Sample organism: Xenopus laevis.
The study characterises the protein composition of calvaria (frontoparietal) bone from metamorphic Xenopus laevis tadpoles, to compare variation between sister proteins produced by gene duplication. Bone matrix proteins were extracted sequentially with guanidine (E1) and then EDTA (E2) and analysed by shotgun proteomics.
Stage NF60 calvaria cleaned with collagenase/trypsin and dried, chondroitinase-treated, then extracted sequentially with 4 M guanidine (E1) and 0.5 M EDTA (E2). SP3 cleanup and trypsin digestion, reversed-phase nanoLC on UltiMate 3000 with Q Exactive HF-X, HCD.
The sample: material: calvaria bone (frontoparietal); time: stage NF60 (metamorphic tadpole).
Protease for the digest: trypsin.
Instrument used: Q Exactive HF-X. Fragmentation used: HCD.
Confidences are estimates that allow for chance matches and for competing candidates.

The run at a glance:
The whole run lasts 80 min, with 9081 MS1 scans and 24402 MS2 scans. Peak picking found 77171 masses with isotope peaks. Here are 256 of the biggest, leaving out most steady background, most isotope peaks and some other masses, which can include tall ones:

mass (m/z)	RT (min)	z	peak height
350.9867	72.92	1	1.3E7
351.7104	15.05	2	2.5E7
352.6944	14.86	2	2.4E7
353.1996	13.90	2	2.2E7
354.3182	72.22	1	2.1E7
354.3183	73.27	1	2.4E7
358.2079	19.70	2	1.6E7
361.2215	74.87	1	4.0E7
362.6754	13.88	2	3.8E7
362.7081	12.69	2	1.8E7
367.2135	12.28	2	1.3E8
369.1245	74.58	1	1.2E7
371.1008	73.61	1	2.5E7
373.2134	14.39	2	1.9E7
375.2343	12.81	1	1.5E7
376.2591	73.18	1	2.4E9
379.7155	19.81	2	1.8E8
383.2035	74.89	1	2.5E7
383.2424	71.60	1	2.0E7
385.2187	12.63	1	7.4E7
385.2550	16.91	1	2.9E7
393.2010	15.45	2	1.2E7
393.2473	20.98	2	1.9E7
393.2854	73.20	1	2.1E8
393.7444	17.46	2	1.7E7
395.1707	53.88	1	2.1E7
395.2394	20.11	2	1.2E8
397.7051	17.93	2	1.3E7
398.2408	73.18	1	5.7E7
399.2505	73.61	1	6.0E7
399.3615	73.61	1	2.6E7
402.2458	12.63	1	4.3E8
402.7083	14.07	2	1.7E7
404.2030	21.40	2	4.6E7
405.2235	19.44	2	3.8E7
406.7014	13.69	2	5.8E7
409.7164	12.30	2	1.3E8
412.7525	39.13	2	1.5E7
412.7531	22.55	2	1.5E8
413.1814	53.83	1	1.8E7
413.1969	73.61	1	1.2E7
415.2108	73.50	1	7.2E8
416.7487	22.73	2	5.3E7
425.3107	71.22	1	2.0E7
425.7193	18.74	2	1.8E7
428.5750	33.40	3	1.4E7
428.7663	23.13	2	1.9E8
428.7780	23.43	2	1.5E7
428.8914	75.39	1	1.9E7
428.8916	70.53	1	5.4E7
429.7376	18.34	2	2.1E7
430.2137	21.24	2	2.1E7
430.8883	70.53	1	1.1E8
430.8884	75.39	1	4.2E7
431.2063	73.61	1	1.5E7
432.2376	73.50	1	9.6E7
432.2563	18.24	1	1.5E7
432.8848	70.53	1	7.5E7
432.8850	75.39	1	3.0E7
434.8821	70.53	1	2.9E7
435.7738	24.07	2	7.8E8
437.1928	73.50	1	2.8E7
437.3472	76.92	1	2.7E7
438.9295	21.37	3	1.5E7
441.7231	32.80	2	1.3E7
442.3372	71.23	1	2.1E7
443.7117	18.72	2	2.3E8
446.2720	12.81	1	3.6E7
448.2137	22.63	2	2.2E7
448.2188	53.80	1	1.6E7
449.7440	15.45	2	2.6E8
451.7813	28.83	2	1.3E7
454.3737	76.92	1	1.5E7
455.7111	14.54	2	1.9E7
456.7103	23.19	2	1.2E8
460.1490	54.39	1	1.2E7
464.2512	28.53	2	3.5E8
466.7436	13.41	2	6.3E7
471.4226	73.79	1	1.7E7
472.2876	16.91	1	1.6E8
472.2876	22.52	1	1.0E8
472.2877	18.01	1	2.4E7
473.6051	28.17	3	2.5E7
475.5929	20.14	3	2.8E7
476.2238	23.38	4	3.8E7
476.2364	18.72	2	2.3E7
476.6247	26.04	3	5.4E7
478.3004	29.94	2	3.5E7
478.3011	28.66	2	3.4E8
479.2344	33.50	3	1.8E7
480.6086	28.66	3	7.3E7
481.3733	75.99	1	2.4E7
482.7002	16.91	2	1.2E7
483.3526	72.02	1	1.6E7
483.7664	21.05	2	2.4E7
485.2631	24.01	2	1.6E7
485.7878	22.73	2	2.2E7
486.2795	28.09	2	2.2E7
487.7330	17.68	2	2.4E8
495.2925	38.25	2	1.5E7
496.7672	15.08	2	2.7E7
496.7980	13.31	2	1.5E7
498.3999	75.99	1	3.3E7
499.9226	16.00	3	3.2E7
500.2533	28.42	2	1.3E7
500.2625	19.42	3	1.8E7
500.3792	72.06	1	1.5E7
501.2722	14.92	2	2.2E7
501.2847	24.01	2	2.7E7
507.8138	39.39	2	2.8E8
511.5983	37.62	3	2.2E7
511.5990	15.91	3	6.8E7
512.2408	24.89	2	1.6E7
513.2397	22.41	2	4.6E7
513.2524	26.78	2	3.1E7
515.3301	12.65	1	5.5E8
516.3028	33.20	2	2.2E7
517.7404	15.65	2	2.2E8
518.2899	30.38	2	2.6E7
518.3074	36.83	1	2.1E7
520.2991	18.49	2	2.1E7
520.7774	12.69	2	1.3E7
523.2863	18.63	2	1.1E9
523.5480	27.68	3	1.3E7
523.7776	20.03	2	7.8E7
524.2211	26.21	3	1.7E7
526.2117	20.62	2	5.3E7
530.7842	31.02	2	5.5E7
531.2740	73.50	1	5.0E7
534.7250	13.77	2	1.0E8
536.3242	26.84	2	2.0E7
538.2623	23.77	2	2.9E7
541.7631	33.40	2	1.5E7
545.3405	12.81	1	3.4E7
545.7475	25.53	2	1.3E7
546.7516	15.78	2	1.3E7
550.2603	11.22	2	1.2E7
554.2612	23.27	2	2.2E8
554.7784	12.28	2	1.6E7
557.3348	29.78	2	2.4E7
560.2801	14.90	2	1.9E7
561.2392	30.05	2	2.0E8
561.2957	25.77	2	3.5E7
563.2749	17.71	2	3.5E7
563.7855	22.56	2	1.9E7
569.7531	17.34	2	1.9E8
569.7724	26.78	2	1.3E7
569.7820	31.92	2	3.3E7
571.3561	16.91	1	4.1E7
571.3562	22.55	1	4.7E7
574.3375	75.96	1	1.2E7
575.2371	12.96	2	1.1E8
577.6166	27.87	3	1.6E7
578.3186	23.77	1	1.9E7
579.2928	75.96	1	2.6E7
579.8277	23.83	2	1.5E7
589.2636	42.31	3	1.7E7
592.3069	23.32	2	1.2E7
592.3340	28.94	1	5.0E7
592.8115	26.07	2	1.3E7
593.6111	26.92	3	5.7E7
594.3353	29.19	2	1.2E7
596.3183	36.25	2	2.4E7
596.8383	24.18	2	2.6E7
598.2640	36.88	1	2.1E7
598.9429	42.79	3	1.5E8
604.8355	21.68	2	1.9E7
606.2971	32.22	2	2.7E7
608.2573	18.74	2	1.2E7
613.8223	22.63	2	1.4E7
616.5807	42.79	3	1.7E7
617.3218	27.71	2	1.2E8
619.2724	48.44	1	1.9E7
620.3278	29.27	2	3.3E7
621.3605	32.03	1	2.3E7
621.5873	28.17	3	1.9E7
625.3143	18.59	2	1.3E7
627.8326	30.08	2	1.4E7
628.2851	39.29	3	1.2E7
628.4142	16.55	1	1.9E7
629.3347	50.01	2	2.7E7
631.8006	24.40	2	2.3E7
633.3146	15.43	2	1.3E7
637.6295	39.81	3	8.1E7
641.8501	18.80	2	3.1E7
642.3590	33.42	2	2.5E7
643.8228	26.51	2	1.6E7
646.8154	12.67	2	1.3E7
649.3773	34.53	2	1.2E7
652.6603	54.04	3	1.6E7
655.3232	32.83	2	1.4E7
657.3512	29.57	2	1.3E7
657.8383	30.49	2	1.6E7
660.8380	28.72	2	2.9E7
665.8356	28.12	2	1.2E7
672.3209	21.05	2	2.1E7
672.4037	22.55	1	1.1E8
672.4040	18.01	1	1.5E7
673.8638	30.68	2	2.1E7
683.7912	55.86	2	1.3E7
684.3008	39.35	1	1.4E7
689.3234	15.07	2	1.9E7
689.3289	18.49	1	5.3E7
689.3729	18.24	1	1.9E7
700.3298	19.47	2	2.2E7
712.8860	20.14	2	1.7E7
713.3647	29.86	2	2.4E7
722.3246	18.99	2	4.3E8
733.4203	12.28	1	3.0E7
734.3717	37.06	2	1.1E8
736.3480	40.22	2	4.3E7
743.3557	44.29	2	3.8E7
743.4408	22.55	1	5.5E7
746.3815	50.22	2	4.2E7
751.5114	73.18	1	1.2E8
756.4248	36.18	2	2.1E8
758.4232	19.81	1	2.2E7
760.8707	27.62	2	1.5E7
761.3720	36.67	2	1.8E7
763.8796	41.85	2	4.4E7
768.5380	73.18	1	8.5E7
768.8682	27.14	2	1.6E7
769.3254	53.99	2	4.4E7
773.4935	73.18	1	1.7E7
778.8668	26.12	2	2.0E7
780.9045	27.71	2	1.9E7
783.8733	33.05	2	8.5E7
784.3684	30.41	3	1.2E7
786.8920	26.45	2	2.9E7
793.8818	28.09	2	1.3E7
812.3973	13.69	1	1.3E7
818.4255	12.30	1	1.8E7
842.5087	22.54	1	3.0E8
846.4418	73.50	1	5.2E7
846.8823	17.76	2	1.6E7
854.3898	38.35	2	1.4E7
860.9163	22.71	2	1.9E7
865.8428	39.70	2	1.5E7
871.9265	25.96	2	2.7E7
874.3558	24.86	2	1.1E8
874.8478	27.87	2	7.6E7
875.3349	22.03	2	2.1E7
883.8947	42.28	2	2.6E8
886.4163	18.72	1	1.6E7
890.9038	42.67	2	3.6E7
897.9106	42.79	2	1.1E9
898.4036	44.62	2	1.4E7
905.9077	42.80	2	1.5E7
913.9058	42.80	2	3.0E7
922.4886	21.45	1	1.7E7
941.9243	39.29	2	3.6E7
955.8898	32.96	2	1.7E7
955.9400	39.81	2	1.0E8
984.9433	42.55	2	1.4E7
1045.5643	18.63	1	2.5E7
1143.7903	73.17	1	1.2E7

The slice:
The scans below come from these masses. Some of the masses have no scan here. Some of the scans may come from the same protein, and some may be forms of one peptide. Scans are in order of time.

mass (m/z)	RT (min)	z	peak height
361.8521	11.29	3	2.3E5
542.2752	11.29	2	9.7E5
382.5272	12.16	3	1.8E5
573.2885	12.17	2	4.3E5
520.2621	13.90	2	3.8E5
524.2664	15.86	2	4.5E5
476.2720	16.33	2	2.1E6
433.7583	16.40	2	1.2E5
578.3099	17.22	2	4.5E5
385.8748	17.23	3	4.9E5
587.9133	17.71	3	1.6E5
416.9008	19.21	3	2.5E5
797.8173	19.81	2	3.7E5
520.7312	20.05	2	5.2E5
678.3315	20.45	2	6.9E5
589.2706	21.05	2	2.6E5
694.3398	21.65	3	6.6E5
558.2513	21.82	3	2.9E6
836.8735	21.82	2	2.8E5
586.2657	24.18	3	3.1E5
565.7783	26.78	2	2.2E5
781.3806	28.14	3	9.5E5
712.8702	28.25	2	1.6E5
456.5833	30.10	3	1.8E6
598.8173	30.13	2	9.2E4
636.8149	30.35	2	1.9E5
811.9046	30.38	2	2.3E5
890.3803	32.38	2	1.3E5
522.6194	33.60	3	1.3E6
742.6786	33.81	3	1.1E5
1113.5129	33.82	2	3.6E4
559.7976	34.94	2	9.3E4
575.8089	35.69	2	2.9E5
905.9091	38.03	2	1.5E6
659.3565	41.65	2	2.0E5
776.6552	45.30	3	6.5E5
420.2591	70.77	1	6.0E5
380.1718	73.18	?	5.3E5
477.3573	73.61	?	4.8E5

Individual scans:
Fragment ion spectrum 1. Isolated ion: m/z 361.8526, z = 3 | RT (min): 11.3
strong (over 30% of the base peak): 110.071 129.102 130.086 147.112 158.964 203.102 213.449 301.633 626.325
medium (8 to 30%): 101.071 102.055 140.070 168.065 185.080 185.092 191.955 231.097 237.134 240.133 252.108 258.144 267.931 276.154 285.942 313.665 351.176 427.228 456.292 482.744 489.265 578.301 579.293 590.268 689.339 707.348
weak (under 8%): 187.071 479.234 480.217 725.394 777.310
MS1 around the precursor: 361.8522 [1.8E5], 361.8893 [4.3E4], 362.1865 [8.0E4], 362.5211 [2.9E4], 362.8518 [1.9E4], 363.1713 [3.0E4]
Annotated peaks: [(203.102, "a2"), (110.071, "Imm-H"), (129.102, "y1-H2O"), (626.325, "y5"), (130.086, "y1-NH3"), (147.112, "y1"), (102.055, "Imm-E"), (489.265, "y4"), (427.228, "y8^2+"), (313.665, "y5^2+"), (351.176, "internal-VHN"), (482.744, "y9-H2O^2+"), (231.097, "b2"), (258.144, "y2-H2O"), (276.154, "y2"), (480.217, "internal-HNVE"), (725.394, "y6")]
Possible peptides:
#1 TEGAVHNVEK	confident, 99%
From: coagulation factor Xa (f10.L, Q6PAG2)

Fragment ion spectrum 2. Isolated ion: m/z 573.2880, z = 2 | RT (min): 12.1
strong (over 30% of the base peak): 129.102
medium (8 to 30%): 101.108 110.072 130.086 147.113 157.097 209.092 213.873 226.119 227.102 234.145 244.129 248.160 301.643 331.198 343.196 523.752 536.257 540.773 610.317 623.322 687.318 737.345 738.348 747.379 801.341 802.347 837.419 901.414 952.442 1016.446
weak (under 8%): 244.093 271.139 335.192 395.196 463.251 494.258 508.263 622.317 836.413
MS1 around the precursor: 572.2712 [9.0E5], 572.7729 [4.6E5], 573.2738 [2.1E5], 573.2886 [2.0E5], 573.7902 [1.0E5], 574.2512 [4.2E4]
Annotated peaks: [(129.102, "a2"), (147.113, "y1"), (523.752, "y9^2+"), (130.086, "y1-NH3"), (747.379, "y6"), (610.317, "y5"), (101.108, "Imm-K"), (234.145, "y2"), (536.257, "b5"), (110.072, "Imm-H"), (157.097, "b2"), (335.192, "y3"), (271.139, "b3"), (463.251, "y4"), (508.263, "a5")]
Possible peptides:
#1 VGNQHFQTSK	confident, 99%
From: Collagen alpha-1(VI) chain (col6a1, Q801S8)

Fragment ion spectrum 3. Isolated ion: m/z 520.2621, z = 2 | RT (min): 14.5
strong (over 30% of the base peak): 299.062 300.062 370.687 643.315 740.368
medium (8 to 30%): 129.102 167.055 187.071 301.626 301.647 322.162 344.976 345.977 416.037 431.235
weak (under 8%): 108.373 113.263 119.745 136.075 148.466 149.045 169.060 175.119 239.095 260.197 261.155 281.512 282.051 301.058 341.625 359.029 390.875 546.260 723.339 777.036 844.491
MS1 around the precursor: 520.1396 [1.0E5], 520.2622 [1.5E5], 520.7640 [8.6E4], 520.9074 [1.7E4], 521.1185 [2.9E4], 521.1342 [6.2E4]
Annotated peaks: [(370.687, "y6^2+"), (740.368, "y6"), (643.315, "y5"), (187.071, "b2"), (322.162, "y5^2+"), (431.235, "y3"), (175.119, "y1"), (169.060, "b2-H2O"), (723.339, "y6-NH3"), (546.260, "y4")]
Possible peptides:
#1 EGIPPDQQR	probable, 95%
From: Polyubiquitin (P62972)

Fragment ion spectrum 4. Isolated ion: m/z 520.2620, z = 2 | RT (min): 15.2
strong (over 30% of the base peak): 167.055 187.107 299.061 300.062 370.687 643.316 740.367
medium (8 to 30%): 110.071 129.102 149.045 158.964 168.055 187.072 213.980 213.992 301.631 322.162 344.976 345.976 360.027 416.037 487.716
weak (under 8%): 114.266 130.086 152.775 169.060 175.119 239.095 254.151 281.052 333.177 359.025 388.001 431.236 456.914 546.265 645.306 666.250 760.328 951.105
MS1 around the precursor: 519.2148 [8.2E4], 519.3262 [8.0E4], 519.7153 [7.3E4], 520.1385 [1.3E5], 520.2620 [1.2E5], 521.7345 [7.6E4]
Same precursor as scan 3. The peaks in common include scan 3's b2, y1, y3, y4, y5, y5^2+, y6 and y6^2+.
Annotated peaks: [(370.687, "y6^2+"), (740.367, "y6"), (643.316, "y5"), (187.072, "b2"), (322.162, "y5^2+"), (431.236, "y3"), (546.265, "y4"), (175.119, "y1"), (169.060, "b2-H2O")]
Possible peptides:
#1 EGIPPDQQR	probable, 95%
From: Polyubiquitin (P62972)

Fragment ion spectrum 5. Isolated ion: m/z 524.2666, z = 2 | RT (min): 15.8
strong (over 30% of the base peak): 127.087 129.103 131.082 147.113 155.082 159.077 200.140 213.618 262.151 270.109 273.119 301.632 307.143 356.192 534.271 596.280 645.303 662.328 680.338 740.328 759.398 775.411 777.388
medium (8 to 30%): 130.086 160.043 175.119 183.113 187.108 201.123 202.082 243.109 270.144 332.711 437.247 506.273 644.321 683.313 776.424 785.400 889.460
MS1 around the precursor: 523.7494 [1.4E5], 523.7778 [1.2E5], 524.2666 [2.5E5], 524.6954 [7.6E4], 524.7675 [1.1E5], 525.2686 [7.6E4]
Annotated peaks: [(307.143, "y2"), (662.328, "y5"), (129.103, "y1-H2O"), (534.271, "y4"), (645.303, "y5-NH3"), (159.077, "b2"), (131.082, "a2"), (147.113, "y1"), (273.119, "b3"), (775.411, "y6"), (356.192, "internal-NIQ"), (889.460, "y7"), (130.086, "y1-NH3")]
Possible peptides:
#1 ASNIQNIC(cam)K	confident, 99%
From: Extracellular matrix protein 1 (XELAEV_18042732mg, A0A974H6E2)

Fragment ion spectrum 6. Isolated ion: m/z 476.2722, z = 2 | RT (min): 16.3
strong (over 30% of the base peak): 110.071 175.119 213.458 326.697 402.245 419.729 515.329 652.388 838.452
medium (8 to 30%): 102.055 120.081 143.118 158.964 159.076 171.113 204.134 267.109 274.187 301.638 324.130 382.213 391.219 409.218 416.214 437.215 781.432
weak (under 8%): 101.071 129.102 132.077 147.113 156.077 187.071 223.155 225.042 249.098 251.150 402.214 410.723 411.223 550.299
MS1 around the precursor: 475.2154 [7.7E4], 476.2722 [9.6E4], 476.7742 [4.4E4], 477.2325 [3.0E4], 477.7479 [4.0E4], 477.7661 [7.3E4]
Annotated peaks: [(515.329, "y4"), (402.245, "y3"), (110.071, "Imm-H"), (175.119, "y1"), (437.215, "b4"), (102.055, "a1"), (409.218, "a4"), (324.130, "b3"), (267.109, "b2"), (249.098, "b2-H2O"), (550.299, "b5")]
Possible peptides:
#1 EHGLINLR	likely, 65%
From: Transcriptional adapter (tada2a.L, A0A8J0UCA0), if the peptide is right

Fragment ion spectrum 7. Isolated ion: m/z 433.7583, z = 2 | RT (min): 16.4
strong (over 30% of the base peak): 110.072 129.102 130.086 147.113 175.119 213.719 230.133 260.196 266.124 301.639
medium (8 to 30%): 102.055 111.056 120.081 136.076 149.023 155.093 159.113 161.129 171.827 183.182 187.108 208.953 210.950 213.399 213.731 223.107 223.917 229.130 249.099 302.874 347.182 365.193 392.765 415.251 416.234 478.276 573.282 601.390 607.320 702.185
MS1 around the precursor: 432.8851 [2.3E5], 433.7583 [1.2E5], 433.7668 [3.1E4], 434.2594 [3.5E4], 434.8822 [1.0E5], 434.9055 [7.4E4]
Annotated peaks: [(110.072, "Imm-H"), (147.113, "y1"), (129.102, "y1-H2O"), (130.086, "y1-NH3"), (266.124, "b2"), (260.196, "y2"), (607.320, "b5"), (365.193, "b3"), (478.276, "b4"), (102.055, "Imm-E"), (347.182, "b3-H2O"), (249.099, "b2-NH3"), (601.390, "y5")]
Possible peptides:
#1 HQVIELK	probable, 95%
From: Procollagen C-endopeptidase enhancer 2 (pcolce2.L, A0A1L8GB12)

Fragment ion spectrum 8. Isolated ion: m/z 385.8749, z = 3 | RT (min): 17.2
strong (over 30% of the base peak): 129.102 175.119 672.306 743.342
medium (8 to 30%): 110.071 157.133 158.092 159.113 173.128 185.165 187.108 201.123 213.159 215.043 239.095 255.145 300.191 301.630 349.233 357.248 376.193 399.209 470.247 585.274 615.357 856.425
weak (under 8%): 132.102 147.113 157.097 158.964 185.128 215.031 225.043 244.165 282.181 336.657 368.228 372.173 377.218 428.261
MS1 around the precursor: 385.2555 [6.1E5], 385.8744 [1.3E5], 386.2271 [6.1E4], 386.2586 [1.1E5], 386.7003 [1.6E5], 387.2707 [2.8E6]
Annotated peaks: [(175.119, "y1"), (743.342, "y7"), (672.306, "y6"), (470.247, "y4"), (185.165, "internal-VI-CO"), (159.113, "internal-SV-CO"), (173.128, "a2"), (187.108, "internal-SV"), (110.071, "Imm-H"), (856.425, "y8"), (585.274, "y5"), (201.123, "b2"), (213.159, "internal-VI"), (399.209, "y3"), (158.092, "y1-NH3"), (300.191, "b3"), (157.133, "internal-IA-CO"), (336.657, "y6^2+"), (372.173, "y7^2+"), (185.128, "internal-IA"), (282.181, "b3-H2O")]
Possible peptides:
#1 LSVIASDASHR	confident, 99%
From: Collagen alpha-1(VI) chain (col6a1, Q801S8)

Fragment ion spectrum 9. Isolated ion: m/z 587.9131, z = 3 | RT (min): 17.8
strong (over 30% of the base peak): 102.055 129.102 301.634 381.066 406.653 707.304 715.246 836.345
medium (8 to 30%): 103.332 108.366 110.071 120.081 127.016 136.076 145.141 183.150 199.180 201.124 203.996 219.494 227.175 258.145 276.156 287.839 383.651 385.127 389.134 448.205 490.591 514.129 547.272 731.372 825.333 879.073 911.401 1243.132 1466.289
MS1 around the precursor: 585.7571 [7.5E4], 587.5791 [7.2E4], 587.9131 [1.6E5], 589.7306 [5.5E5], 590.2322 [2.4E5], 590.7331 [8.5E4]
Annotated peaks: [(715.246, "b6"), (129.102, "y1-H2O"), (836.345, "y7"), (406.653, "b7^2+"), (707.304, "y6"), (102.055, "Imm-E"), (276.156, "y2"), (448.205, "y4"), (547.272, "y5"), (385.127, "b3"), (110.071, "Imm-H"), (258.145, "y2-H2O")]
Possible peptides:
#1 SC(cam)HSNEPLEC(cam)VGDEK as its M+1 isotope	confident, 99%
From: Phospholipase A2 inhibitor and Ly6/PLAUR domain-containing protein-like (LOC121396611, A0A8J1LDN8)

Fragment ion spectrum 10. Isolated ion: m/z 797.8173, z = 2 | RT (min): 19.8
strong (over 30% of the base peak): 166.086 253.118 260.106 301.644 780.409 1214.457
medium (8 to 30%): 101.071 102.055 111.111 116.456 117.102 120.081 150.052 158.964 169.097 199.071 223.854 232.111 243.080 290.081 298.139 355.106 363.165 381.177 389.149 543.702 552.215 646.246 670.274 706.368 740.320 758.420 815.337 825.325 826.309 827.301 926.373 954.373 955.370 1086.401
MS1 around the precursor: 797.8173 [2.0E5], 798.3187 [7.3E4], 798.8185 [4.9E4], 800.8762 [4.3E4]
Annotated peaks: [(260.106, "b2"), (253.118, "y2"), (1214.457, "b10"), (166.086, "y1"), (101.071, "Imm-Q"), (1086.401, "b9"), (543.702, "b9^2+"), (389.149, "b3"), (363.165, "y3-H2O"), (232.111, "a2"), (102.055, "Imm-E"), (926.373, "b8"), (825.325, "b7"), (120.081, "Imm-F"), (381.177, "y3")]
Possible peptides:
#1 VC(cam)EPSHDTC(cam)QQSF	confident, 99%
From: Snake toxin/toxin-like domain-containing protein (XELAEV_18045668mg, A0A974C165)

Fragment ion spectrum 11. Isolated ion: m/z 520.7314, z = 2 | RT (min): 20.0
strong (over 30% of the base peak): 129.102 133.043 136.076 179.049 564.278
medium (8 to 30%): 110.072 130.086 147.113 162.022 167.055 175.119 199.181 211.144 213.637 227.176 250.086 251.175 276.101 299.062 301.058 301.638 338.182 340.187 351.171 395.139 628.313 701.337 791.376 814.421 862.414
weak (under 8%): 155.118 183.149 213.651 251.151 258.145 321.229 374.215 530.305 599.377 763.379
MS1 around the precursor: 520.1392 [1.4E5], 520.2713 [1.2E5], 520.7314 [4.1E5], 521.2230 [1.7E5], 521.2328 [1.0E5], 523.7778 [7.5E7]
Annotated peaks: [(179.049, "y1"), (136.076, "Imm-Y"), (133.043, "Imm-C(cam)"), (791.376, "b6"), (250.086, "y2"), (628.313, "b5"), (862.414, "b7"), (340.187, "internal-PLE"), (395.139, "y3-H2O"), (763.379, "a6"), (321.229, "b3-H2O")]
Possible peptides:
#1 KPLEC(cam)YAC(cam)	likely, 70%
From: Snake toxin/toxin-like domain-containing protein (XELAEV_18045668mg, A0A974C165), if the peptide is right

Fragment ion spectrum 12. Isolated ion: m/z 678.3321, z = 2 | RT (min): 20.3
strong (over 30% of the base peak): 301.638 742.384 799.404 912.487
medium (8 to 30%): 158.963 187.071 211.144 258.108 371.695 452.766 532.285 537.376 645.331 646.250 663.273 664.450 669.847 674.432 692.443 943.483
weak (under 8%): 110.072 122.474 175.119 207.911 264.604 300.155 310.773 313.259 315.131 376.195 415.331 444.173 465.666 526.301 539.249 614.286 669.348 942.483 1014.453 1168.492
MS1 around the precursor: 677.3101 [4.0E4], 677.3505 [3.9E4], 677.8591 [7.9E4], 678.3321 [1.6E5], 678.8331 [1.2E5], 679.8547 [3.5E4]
Annotated peaks: [(799.404, "y9"), (742.384, "y8"), (912.487, "y10"), (258.108, "b3"), (371.695, "y8^2+"), (187.071, "b2"), (645.331, "y7"), (532.285, "y6"), (376.195, "y4"), (175.119, "y1"), (444.173, "b5"), (300.155, "internal-GEL"), (315.131, "b4"), (539.249, "b6-H2O")]
Possible peptides:
#1 GEAGELGPP(ox)GVSGGR	likely, 75%
From: Collagen alpha-1(VI) chain (col6a1, Q801S8), if the peptide is right

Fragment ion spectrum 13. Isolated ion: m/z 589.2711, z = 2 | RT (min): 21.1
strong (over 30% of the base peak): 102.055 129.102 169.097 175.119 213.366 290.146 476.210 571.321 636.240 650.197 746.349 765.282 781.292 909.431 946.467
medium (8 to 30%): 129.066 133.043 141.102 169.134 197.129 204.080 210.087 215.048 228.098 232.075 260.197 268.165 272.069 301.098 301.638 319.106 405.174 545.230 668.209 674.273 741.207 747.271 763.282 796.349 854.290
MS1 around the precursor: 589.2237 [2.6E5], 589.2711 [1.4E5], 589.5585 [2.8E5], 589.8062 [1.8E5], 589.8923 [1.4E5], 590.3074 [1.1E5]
Annotated peaks: [(746.349, "y6"), (129.102, "y1-H2O"), (946.467, "y8"), (232.075, "b2"), (133.043, "Imm-C(cam)"), (301.098, "b3-H2O"), (260.197, "y2"), (204.080, "a2"), (319.106, "b3")]
Possible peptides:
#1 AC(cam)SLPNDC(cam)LK	likely, 70%
From: Snake toxin/toxin-like domain-containing protein (XELAEV_18045668mg, A0A974C165), if the peptide is right

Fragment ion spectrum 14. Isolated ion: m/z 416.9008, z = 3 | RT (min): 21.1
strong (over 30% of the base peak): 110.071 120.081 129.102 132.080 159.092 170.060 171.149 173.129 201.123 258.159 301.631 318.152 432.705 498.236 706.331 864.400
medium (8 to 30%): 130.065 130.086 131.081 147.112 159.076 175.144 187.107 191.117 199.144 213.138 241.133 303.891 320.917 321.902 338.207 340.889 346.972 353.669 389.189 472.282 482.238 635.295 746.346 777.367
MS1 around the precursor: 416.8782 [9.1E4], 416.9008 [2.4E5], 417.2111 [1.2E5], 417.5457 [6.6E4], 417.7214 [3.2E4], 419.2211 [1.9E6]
Annotated peaks: none
Possible peptides: no reliable match

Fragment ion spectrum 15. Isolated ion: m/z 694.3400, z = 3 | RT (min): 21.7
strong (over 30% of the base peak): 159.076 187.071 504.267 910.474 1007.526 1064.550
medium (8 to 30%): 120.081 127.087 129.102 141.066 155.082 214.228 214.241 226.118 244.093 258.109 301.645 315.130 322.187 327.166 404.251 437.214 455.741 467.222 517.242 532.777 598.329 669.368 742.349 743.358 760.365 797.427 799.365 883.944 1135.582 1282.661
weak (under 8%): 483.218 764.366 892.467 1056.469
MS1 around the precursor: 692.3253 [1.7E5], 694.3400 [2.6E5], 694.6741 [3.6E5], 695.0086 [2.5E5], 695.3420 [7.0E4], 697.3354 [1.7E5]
Annotated peaks: none
Possible peptides: no confident match

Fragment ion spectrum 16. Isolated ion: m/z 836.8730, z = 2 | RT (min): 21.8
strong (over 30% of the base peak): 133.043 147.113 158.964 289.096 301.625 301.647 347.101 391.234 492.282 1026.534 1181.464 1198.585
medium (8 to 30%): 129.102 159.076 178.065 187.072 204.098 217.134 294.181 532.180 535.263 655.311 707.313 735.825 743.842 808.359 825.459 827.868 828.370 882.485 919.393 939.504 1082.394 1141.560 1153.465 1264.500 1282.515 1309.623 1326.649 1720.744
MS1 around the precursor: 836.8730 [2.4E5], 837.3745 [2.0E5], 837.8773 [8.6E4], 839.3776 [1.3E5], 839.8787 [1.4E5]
Annotated peaks: [(133.043, "Imm-C(cam)"), (391.234, "y3"), (1198.585, "y12"), (492.282, "y4"), (1026.534, "y10"), (347.101, "b3"), (289.096, "internal-C(cam)Q"), (1181.464, "b12"), (147.113, "y1"), (187.072, "b2"), (129.102, "y1-H2O"), (1282.515, "b13"), (1141.560, "y11"), (939.504, "y9"), (825.459, "y7"), (1309.623, "y13-NH3"), (1082.394, "b11"), (294.181, "y2"), (1326.649, "y13"), (828.370, "prec-H2O^2+ isotope"), (655.311, "y13-NH3^2+"), (1153.465, "a12"), (743.842, "y14^2+"), (159.076, "a2"), (882.485, "y8"), (1264.500, "b13-H2O"), (532.180, "b5"), (827.868, "prec-H2O^2+")]
Possible peptides:
#1 DAC(cam)QGDSGGPHVTPFK	confident, 99%
From: coagulation factor Xa (f10.L, Q6PAG2)

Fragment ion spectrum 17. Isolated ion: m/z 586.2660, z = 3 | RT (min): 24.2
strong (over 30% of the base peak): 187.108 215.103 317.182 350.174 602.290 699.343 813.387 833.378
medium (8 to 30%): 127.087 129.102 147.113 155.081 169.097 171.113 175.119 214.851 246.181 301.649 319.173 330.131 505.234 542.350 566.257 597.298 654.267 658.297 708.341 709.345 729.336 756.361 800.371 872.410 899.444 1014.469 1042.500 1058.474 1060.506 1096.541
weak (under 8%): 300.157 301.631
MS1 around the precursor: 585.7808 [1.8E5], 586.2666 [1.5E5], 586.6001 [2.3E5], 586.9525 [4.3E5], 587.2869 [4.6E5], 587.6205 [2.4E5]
Annotated peaks: [(215.103, "b2"), (187.108, "a2"), (800.371, "y7"), (147.113, "y1"), (1014.469, "y9"), (246.181, "y2"), (129.102, "y1-H2O"), (658.297, "y5"), (729.336, "y6"), (899.444, "y8"), (330.131, "internal-DVD")]
Possible peptides:
#1 VDVDDAQDVAAHC(cam)DVK	confident, 99%
From: MGC80314 protein (XB5909790.S, Q6GQ64)

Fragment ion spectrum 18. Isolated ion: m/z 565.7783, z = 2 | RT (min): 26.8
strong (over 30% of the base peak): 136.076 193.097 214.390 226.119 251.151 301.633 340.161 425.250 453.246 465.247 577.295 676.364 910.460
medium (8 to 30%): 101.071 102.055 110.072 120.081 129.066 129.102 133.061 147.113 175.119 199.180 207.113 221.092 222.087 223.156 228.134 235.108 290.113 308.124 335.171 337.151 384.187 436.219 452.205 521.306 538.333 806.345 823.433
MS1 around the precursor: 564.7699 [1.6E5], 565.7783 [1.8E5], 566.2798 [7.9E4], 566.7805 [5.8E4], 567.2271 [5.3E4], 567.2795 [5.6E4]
Annotated peaks: [(577.295, "y5"), (193.097, "a2"), (136.076, "Imm-Y"), (676.364, "y6"), (910.460, "y8"), (221.092, "b2"), (175.119, "y1"), (120.081, "Imm-F"), (823.433, "y7"), (290.113, "b3-H2O"), (102.055, "Imm-E"), (308.124, "b3")]
Possible peptides:
#1 GYSFVTTAER	probable, 90%
From: Actin, alpha skeletal muscle 3 (act3, P04752) (or a close relative)

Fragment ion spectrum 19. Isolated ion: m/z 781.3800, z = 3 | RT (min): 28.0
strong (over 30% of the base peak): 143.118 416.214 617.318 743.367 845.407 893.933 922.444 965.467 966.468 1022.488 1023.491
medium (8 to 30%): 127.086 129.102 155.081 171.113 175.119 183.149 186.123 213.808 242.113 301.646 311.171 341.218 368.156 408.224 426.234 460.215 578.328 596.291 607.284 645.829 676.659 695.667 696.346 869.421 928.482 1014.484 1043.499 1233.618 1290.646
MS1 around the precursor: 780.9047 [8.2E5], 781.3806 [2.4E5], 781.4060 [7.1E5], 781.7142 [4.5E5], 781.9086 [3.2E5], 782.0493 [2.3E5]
Annotated peaks: [(893.933, "y17^2+"), (743.367, "y7"), (922.444, "y18^2+"), (143.118, "a2"), (845.407, "y16^2+"), (171.113, "b2"), (175.119, "y1"), (1014.484, "y20^2+"), (928.482, "y9"), (460.215, "y4"), (242.113, "internal-SGP"), (695.667, "y21^3+")]
Possible peptides:
#1 GLSGPSGPP(ox)GYEGEIGKP(ox)GLP(ox)GDR	unlikely, 35%
From: Collagen alpha-1(VI) chain (col6a1, Q801S8), if the peptide is right

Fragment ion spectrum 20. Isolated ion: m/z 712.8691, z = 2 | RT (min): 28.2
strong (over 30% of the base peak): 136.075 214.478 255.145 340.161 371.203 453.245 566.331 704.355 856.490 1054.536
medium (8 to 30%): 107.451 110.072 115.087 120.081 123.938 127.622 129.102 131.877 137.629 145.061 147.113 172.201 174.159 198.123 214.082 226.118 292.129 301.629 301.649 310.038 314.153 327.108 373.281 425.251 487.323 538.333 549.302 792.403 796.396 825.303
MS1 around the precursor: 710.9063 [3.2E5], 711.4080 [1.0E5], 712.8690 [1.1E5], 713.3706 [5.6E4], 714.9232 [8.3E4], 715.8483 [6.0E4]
Annotated peaks: none
Possible peptides: unassigned

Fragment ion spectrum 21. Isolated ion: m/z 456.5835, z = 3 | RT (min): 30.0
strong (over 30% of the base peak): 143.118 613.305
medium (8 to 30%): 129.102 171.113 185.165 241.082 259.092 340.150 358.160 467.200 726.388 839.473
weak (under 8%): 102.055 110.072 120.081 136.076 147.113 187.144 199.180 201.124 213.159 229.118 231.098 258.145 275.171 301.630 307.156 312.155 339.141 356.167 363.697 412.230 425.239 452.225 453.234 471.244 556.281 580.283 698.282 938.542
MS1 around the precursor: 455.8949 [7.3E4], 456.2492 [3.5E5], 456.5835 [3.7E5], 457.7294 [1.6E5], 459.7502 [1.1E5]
Annotated peaks: [(143.118, "a2"), (613.305, "y6"), (726.388, "y7"), (171.113, "b2"), (259.092, "internal-EE"), (129.102, "y1-H2O"), (839.473, "y8"), (358.160, "internal-EEV"), (340.150, "internal-EEV-H2O"), (241.082, "internal-EE-H2O"), (185.165, "internal-VL-CO"), (231.098, "internal-EE-CO"), (213.159, "internal-VL"), (229.118, "internal-EV"), (201.124, "internal-EV-CO"), (363.697, "y7^2+"), (556.281, "y5"), (102.055, "Imm-E"), (147.113, "y1"), (339.141, "internal-GGSH"), (110.072, "Imm-H"), (307.156, "y6^2+"), (471.244, "internal-IEEV"), (938.542, "y9"), (412.230, "y3"), (258.145, "y2-NH3"), (275.171, "y2")]
Possible peptides:
#1 GIEEVLIGGSHQK as its M+1 isotope	confident, 99%
From: Collagen alpha-1(VI) chain (col6a1, Q801S8)

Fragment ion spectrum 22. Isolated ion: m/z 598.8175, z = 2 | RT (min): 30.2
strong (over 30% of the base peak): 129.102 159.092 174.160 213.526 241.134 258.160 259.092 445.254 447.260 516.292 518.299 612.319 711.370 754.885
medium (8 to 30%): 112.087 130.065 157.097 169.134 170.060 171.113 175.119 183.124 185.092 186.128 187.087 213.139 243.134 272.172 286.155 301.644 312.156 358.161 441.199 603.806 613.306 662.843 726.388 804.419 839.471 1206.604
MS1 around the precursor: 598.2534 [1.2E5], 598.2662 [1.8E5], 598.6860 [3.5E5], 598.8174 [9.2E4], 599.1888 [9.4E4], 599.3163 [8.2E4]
Annotated peaks: [(129.102, "y1-H2O"), (259.092, "b2"), (613.306, "y6"), (726.388, "y7"), (358.161, "b3"), (839.471, "y8")]
Possible peptides:
#1 EEVLIGGSHQK	likely, 75%
From: Collagen alpha-1(VI) chain (col6a1, Q801S8), if the peptide is right

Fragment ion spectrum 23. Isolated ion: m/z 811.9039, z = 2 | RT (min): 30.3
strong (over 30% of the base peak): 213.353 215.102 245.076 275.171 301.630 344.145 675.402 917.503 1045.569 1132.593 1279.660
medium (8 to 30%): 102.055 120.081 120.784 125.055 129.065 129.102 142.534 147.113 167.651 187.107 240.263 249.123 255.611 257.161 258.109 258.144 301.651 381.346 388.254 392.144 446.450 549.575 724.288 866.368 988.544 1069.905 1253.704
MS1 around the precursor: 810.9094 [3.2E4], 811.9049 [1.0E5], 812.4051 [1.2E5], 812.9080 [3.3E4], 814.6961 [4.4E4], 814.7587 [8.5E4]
Annotated peaks: [(215.102, "b2"), (344.145, "b3"), (1132.593, "y11"), (1045.569, "y10"), (675.402, "y6"), (275.171, "y2"), (917.503, "y8"), (245.076, "internal-DE"), (1279.660, "y12"), (147.113, "y1"), (120.081, "Imm-F"), (258.144, "y2-NH3"), (129.102, "y1-H2O"), (102.055, "Imm-E"), (187.107, "a2"), (988.544, "y9"), (392.144, "internal-DEF"), (388.254, "y3"), (257.161, "y2-H2O"), (129.065, "internal-GA")]
Possible peptides:
#1 VDEFSGANQSSLIQK	confident, 99%
From: MGC80314 protein (XB5909790.S, Q6GQ64)

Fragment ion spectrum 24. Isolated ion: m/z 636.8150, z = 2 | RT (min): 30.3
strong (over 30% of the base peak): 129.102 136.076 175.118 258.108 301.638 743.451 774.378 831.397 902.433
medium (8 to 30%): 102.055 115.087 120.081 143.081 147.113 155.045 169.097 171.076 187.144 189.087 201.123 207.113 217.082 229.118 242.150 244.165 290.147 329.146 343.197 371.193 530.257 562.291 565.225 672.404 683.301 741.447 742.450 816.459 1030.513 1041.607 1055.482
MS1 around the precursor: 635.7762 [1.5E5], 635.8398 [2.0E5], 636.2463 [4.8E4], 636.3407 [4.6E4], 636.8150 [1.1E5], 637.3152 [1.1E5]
Annotated peaks: [(831.397, "y7"), (902.433, "y8"), (258.108, "b3"), (175.118, "y1"), (774.378, "y6"), (201.123, "internal-DI-CO"), (143.081, "b2"), (120.081, "Imm-F"), (242.150, "internal-IAG"), (115.087, "a2"), (371.193, "b4"), (229.118, "internal-DI"), (343.197, "a4"), (530.257, "y4"), (102.055, "Imm-E")]
Possible peptides:
#1 AADIAGPFPEER	confident, 99%
From: Collagen alpha-1(VI) chain (col6a1, Q801S8)

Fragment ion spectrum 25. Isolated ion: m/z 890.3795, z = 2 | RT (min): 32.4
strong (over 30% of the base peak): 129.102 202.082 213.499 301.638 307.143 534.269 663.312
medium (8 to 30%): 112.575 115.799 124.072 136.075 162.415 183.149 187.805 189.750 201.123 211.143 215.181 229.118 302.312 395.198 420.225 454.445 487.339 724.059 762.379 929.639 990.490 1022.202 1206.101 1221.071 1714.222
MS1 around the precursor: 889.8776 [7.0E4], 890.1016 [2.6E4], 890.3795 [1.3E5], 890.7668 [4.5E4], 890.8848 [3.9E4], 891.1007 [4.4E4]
Annotated peaks: [(129.102, "y1-H2O"), (663.312, "y5"), (534.269, "y4"), (307.143, "y2"), (202.082, "b2"), (762.379, "y6"), (990.490, "y8"), (420.225, "y3")]
Possible peptides:
#1 NSNEDDNDIVENLC(cam)K as its M+1 isotope	confident, 99%
From: Secreted frizzled-related protein 2 (sfrp2.S, Q7ZXM6)

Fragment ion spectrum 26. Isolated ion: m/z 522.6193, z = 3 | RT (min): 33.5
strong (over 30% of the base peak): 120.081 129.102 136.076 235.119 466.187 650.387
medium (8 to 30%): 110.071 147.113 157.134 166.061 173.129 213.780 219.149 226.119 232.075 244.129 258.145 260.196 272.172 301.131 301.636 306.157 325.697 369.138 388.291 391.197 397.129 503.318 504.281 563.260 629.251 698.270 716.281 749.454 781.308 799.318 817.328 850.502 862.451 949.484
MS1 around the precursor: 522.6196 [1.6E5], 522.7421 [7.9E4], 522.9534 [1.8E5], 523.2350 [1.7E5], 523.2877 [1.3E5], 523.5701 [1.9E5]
Annotated peaks: [(120.081, "Imm-F"), (504.281, "b5"), (219.149, "a2"), (272.172, "y2"), (110.071, "Imm-H"), (862.451, "y7"), (949.484, "y8")]
Possible peptides:
#1 VFSVAISPNHLEPR	probable, 90%
From: Collagen alpha-1(VI) chain (col6a1, Q801S8)

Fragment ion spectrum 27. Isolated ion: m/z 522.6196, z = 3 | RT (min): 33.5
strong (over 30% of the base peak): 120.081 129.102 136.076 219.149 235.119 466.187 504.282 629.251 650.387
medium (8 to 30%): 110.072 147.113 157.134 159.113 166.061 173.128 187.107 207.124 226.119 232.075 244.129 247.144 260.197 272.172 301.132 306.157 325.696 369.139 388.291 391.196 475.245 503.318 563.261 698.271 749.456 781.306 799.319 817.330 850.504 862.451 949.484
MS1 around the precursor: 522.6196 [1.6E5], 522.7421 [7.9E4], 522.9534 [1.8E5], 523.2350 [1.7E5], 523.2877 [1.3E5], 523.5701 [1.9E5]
The same precursor as scan 26 and at about the same time. Shared peaks include scan 26's b5, y2, y7 and y8.
Annotated peaks: [(120.081, "Imm-F"), (219.149, "a2"), (504.282, "b5"), (272.172, "y2"), (862.451, "y7"), (949.484, "y8"), (110.072, "Imm-H"), (475.245, "y8^2+"), (247.144, "b2")]
Possible peptides:
#1 VFSVAISPNHLEPR	probable, 90%
From: Collagen alpha-1(VI) chain (col6a1, Q801S8)

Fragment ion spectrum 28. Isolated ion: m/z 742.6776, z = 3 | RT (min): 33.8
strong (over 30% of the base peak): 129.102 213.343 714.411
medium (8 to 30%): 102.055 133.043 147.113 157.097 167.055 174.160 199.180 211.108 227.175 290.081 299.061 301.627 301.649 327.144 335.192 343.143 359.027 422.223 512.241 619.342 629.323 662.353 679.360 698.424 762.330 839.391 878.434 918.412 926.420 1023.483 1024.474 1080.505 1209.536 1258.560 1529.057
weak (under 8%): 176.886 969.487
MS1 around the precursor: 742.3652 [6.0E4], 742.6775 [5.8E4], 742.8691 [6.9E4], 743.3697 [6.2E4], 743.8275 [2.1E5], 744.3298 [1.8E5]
Annotated peaks: [(129.102, "y1-H2O"), (512.241, "y10^2+"), (1023.483, "y10"), (839.391, "y8"), (679.360, "y7"), (343.143, "b3-H2O"), (133.043, "Imm-C(cam)"), (335.192, "y3"), (926.420, "y9"), (1080.505, "y11"), (147.113, "y1"), (762.330, "b6"), (422.223, "y4"), (1209.536, "y12"), (918.412, "b8"), (102.055, "Imm-E")]
Possible peptides:
#1 LSC(cam)IQC(cam)VGVEGPSC(cam)SGISTSK	confident, 99%
From: Phospholipase A2 inhibitor and Ly6/PLAUR domain-containing protein-like (LOC121396611, A0A8J1LDN8)

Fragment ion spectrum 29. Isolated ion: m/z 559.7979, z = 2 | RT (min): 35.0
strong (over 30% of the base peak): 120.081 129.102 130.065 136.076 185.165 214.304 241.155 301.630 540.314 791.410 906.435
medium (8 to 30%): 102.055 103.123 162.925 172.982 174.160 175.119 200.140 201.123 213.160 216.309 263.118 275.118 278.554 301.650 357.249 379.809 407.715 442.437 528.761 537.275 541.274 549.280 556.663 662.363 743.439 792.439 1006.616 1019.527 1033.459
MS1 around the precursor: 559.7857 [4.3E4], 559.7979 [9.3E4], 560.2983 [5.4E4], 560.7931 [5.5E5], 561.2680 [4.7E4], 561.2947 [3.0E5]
Annotated peaks: [(185.165, "a2"), (906.435, "y7"), (791.410, "y6"), (662.363, "y5"), (549.280, "y4"), (213.160, "b2"), (175.119, "y1"), (1019.527, "y8"), (102.055, "Imm-E")]
Possible peptides:
#1 VLDELTLC(cam)R	likely, 70%
#2 VLDEITLC(cam)R	unlikely, 30%
Leucine and isoleucine cannot be told apart here.
From: Keratin, type I cytoskeletal 19 (krt19.S, Q05AX6) (or a close relative)

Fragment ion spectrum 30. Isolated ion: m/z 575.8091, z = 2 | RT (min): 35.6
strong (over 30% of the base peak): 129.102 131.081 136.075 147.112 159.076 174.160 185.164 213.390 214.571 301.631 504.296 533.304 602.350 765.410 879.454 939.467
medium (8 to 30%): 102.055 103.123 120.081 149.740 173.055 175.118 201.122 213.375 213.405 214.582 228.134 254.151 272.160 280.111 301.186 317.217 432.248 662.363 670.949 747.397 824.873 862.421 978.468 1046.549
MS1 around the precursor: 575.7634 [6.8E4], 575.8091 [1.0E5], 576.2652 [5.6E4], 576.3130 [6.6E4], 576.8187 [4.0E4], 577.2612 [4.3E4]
Annotated peaks: [(129.102, "y1-H2O"), (159.076, "b2"), (602.350, "y6"), (136.075, "Imm-Y"), (131.081, "a2"), (147.112, "y1"), (879.454, "y8"), (765.410, "y7"), (747.397, "y7-H2O"), (317.217, "y3"), (432.248, "y4"), (272.160, "b3"), (862.421, "y8-NH3"), (254.151, "b3-H2O"), (1046.549, "y10-NH3")]
Possible peptides:
#1 SALNYGIDLGK	confident, 99%
From: Collagen triple helix repeat-containing protein 1 (cthrc1.S, A0A1L8FTQ1)

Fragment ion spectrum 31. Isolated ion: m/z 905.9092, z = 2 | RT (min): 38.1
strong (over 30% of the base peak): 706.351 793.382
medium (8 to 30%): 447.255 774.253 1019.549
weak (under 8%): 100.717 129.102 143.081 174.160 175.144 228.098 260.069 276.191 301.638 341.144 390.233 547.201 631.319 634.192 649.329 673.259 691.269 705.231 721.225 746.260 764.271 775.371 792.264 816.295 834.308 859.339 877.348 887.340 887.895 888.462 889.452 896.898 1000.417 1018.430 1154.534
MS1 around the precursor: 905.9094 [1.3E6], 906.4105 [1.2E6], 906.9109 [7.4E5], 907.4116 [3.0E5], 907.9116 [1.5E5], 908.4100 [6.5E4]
Annotated peaks: none
Possible peptides: unidentified

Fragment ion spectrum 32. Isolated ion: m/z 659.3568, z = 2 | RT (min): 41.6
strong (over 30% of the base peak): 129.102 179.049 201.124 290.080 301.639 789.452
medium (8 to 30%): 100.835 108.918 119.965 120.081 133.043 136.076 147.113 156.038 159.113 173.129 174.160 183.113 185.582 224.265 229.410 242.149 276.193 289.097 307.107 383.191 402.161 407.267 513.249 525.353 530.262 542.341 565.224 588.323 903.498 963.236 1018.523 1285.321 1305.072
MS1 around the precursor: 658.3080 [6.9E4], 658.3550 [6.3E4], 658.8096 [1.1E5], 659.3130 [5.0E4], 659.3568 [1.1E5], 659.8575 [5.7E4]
Annotated peaks: [(789.452, "y7"), (129.102, "y1-H2O"), (201.124, "b2"), (1018.523, "y9"), (173.129, "a2"), (407.267, "y3"), (903.498, "y8"), (147.113, "y1"), (530.262, "internal-PDAVF"), (120.081, "Imm-F"), (383.191, "internal-PDAV"), (183.113, "b2-H2O")]
Possible peptides:
#1 LSVDNPDAVFLK	confident, 99%
From: MGC80314 protein (XB5909790.S, Q6GQ64)

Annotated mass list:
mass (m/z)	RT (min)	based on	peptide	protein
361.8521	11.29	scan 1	TEGAVHNVEK	f10.L
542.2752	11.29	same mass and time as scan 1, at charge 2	TEGAVHNVEK	f10.L
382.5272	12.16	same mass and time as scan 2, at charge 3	VGNQHFQTSK	col6a1
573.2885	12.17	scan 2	VGNQHFQTSK	col6a1
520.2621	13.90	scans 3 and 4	EGIPPDQQR	Polyubiquitin (P62972)
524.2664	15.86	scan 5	ASNIQNIC(cam)K	Extracellular matrix protein 1 (A0A974H6E2)
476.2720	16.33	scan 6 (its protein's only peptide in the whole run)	EHGLINLR (uncertain)	tada2a.L, if the peptide is right (rests on one peptide)
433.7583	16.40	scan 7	HQVIELK	pcolce2.L
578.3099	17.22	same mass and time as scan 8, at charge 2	LSVIASDASHR	col6a1
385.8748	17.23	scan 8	LSVIASDASHR	col6a1
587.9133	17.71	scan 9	SC(cam)HSNEPLEC(cam)VGDEK as its M+1 isotope	Phospholipase A2 inhibitor and Ly6/PLAUR domain-containing protein-like (A0A8J1LDN8)
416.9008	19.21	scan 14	unknown	-
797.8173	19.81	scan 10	VC(cam)EPSHDTC(cam)QQSF	Snake toxin/toxin-like domain-containing protein (A0A974C165)
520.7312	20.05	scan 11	KPLEC(cam)YAC(cam) (uncertain)	Snake toxin/toxin-like domain-containing protein (A0A974C165), if the peptide is right
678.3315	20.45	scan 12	GEAGELGPP(ox)GVSGGR (uncertain)	col6a1, if the peptide is right
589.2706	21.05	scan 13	AC(cam)SLPNDC(cam)LK (uncertain)	Snake toxin/toxin-like domain-containing protein (A0A974C165), if the peptide is right
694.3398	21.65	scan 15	unknown	-
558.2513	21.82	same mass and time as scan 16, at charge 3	DAC(cam)QGDSGGPHVTPFK	f10.L
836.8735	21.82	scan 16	DAC(cam)QGDSGGPHVTPFK	f10.L
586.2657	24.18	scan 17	VDVDDAQDVAAHC(cam)DVK	MGC80314 protein (Q6GQ64)
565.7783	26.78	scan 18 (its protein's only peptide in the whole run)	GYSFVTTAER	act3 (or a close relative) (rests on one peptide)
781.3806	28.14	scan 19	GLSGPSGPP(ox)GYEGEIGKP(ox)GLP(ox)GDR (only a guess)	col6a1, if the peptide is right
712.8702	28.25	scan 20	unknown	-
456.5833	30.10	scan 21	GIEEVLIGGSHQK as its M+1 isotope	col6a1
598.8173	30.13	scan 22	EEVLIGGSHQK (uncertain)	col6a1, if the peptide is right
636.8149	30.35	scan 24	AADIAGPFPEER	col6a1
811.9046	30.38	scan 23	VDEFSGANQSSLIQK	MGC80314 protein (Q6GQ64)
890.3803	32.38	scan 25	NSNEDDNDIVENLC(cam)K as its M+1 isotope	sfrp2.S
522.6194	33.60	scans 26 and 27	VFSVAISPNHLEPR	col6a1
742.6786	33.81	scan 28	LSC(cam)IQC(cam)VGVEGPSC(cam)SGISTSK	Phospholipase A2 inhibitor and Ly6/PLAUR domain-containing protein-like (A0A8J1LDN8)
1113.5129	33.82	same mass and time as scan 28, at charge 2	LSC(cam)IQC(cam)VGVEGPSC(cam)SGISTSK	Phospholipase A2 inhibitor and Ly6/PLAUR domain-containing protein-like (A0A8J1LDN8)
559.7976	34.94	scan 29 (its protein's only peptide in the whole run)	VLDELTLC(cam)R (I or L uncertain)	krt19.S (or a close relative) (rests on one peptide)
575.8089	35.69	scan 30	SALNYGIDLGK	cthrc1.S
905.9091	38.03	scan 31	unknown	-
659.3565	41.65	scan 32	LSVDNPDAVFLK	MGC80314 protein (Q6GQ64)
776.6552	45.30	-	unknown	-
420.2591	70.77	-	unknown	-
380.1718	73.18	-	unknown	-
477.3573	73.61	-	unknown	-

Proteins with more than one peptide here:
- Scans 1 and 16: 2 peptides of coagulation factor Xa (f10.L, Q6PAG2). These scans cover residues 289-298 and 404-419 of its 462 residues.
- Scans 2, 8, 21, 24, 26 and 27: 5 peptides of Collagen alpha-1(VI) chain (col6a1, Q801S8). These scans cover residues 161-173, 211-235, 860-869 and 1005-1016 of its 1045 residues. Scans 12, 19 and 22 may belong here too.
- Scans 9 and 28: 2 peptides of Phospholipase A2 inhibitor and Ly6/PLAUR domain-containing protein-like (LOC121396611, A0A8J1LDN8). These scans cover residues 21-41 and 132-146 of its 221 residues.
- Scans 17, 23 and 32: 3 peptides of MGC80314 protein (XB5909790.S, Q6GQ64). These scans cover residues 45-72 and 86-100 of its 105 residues.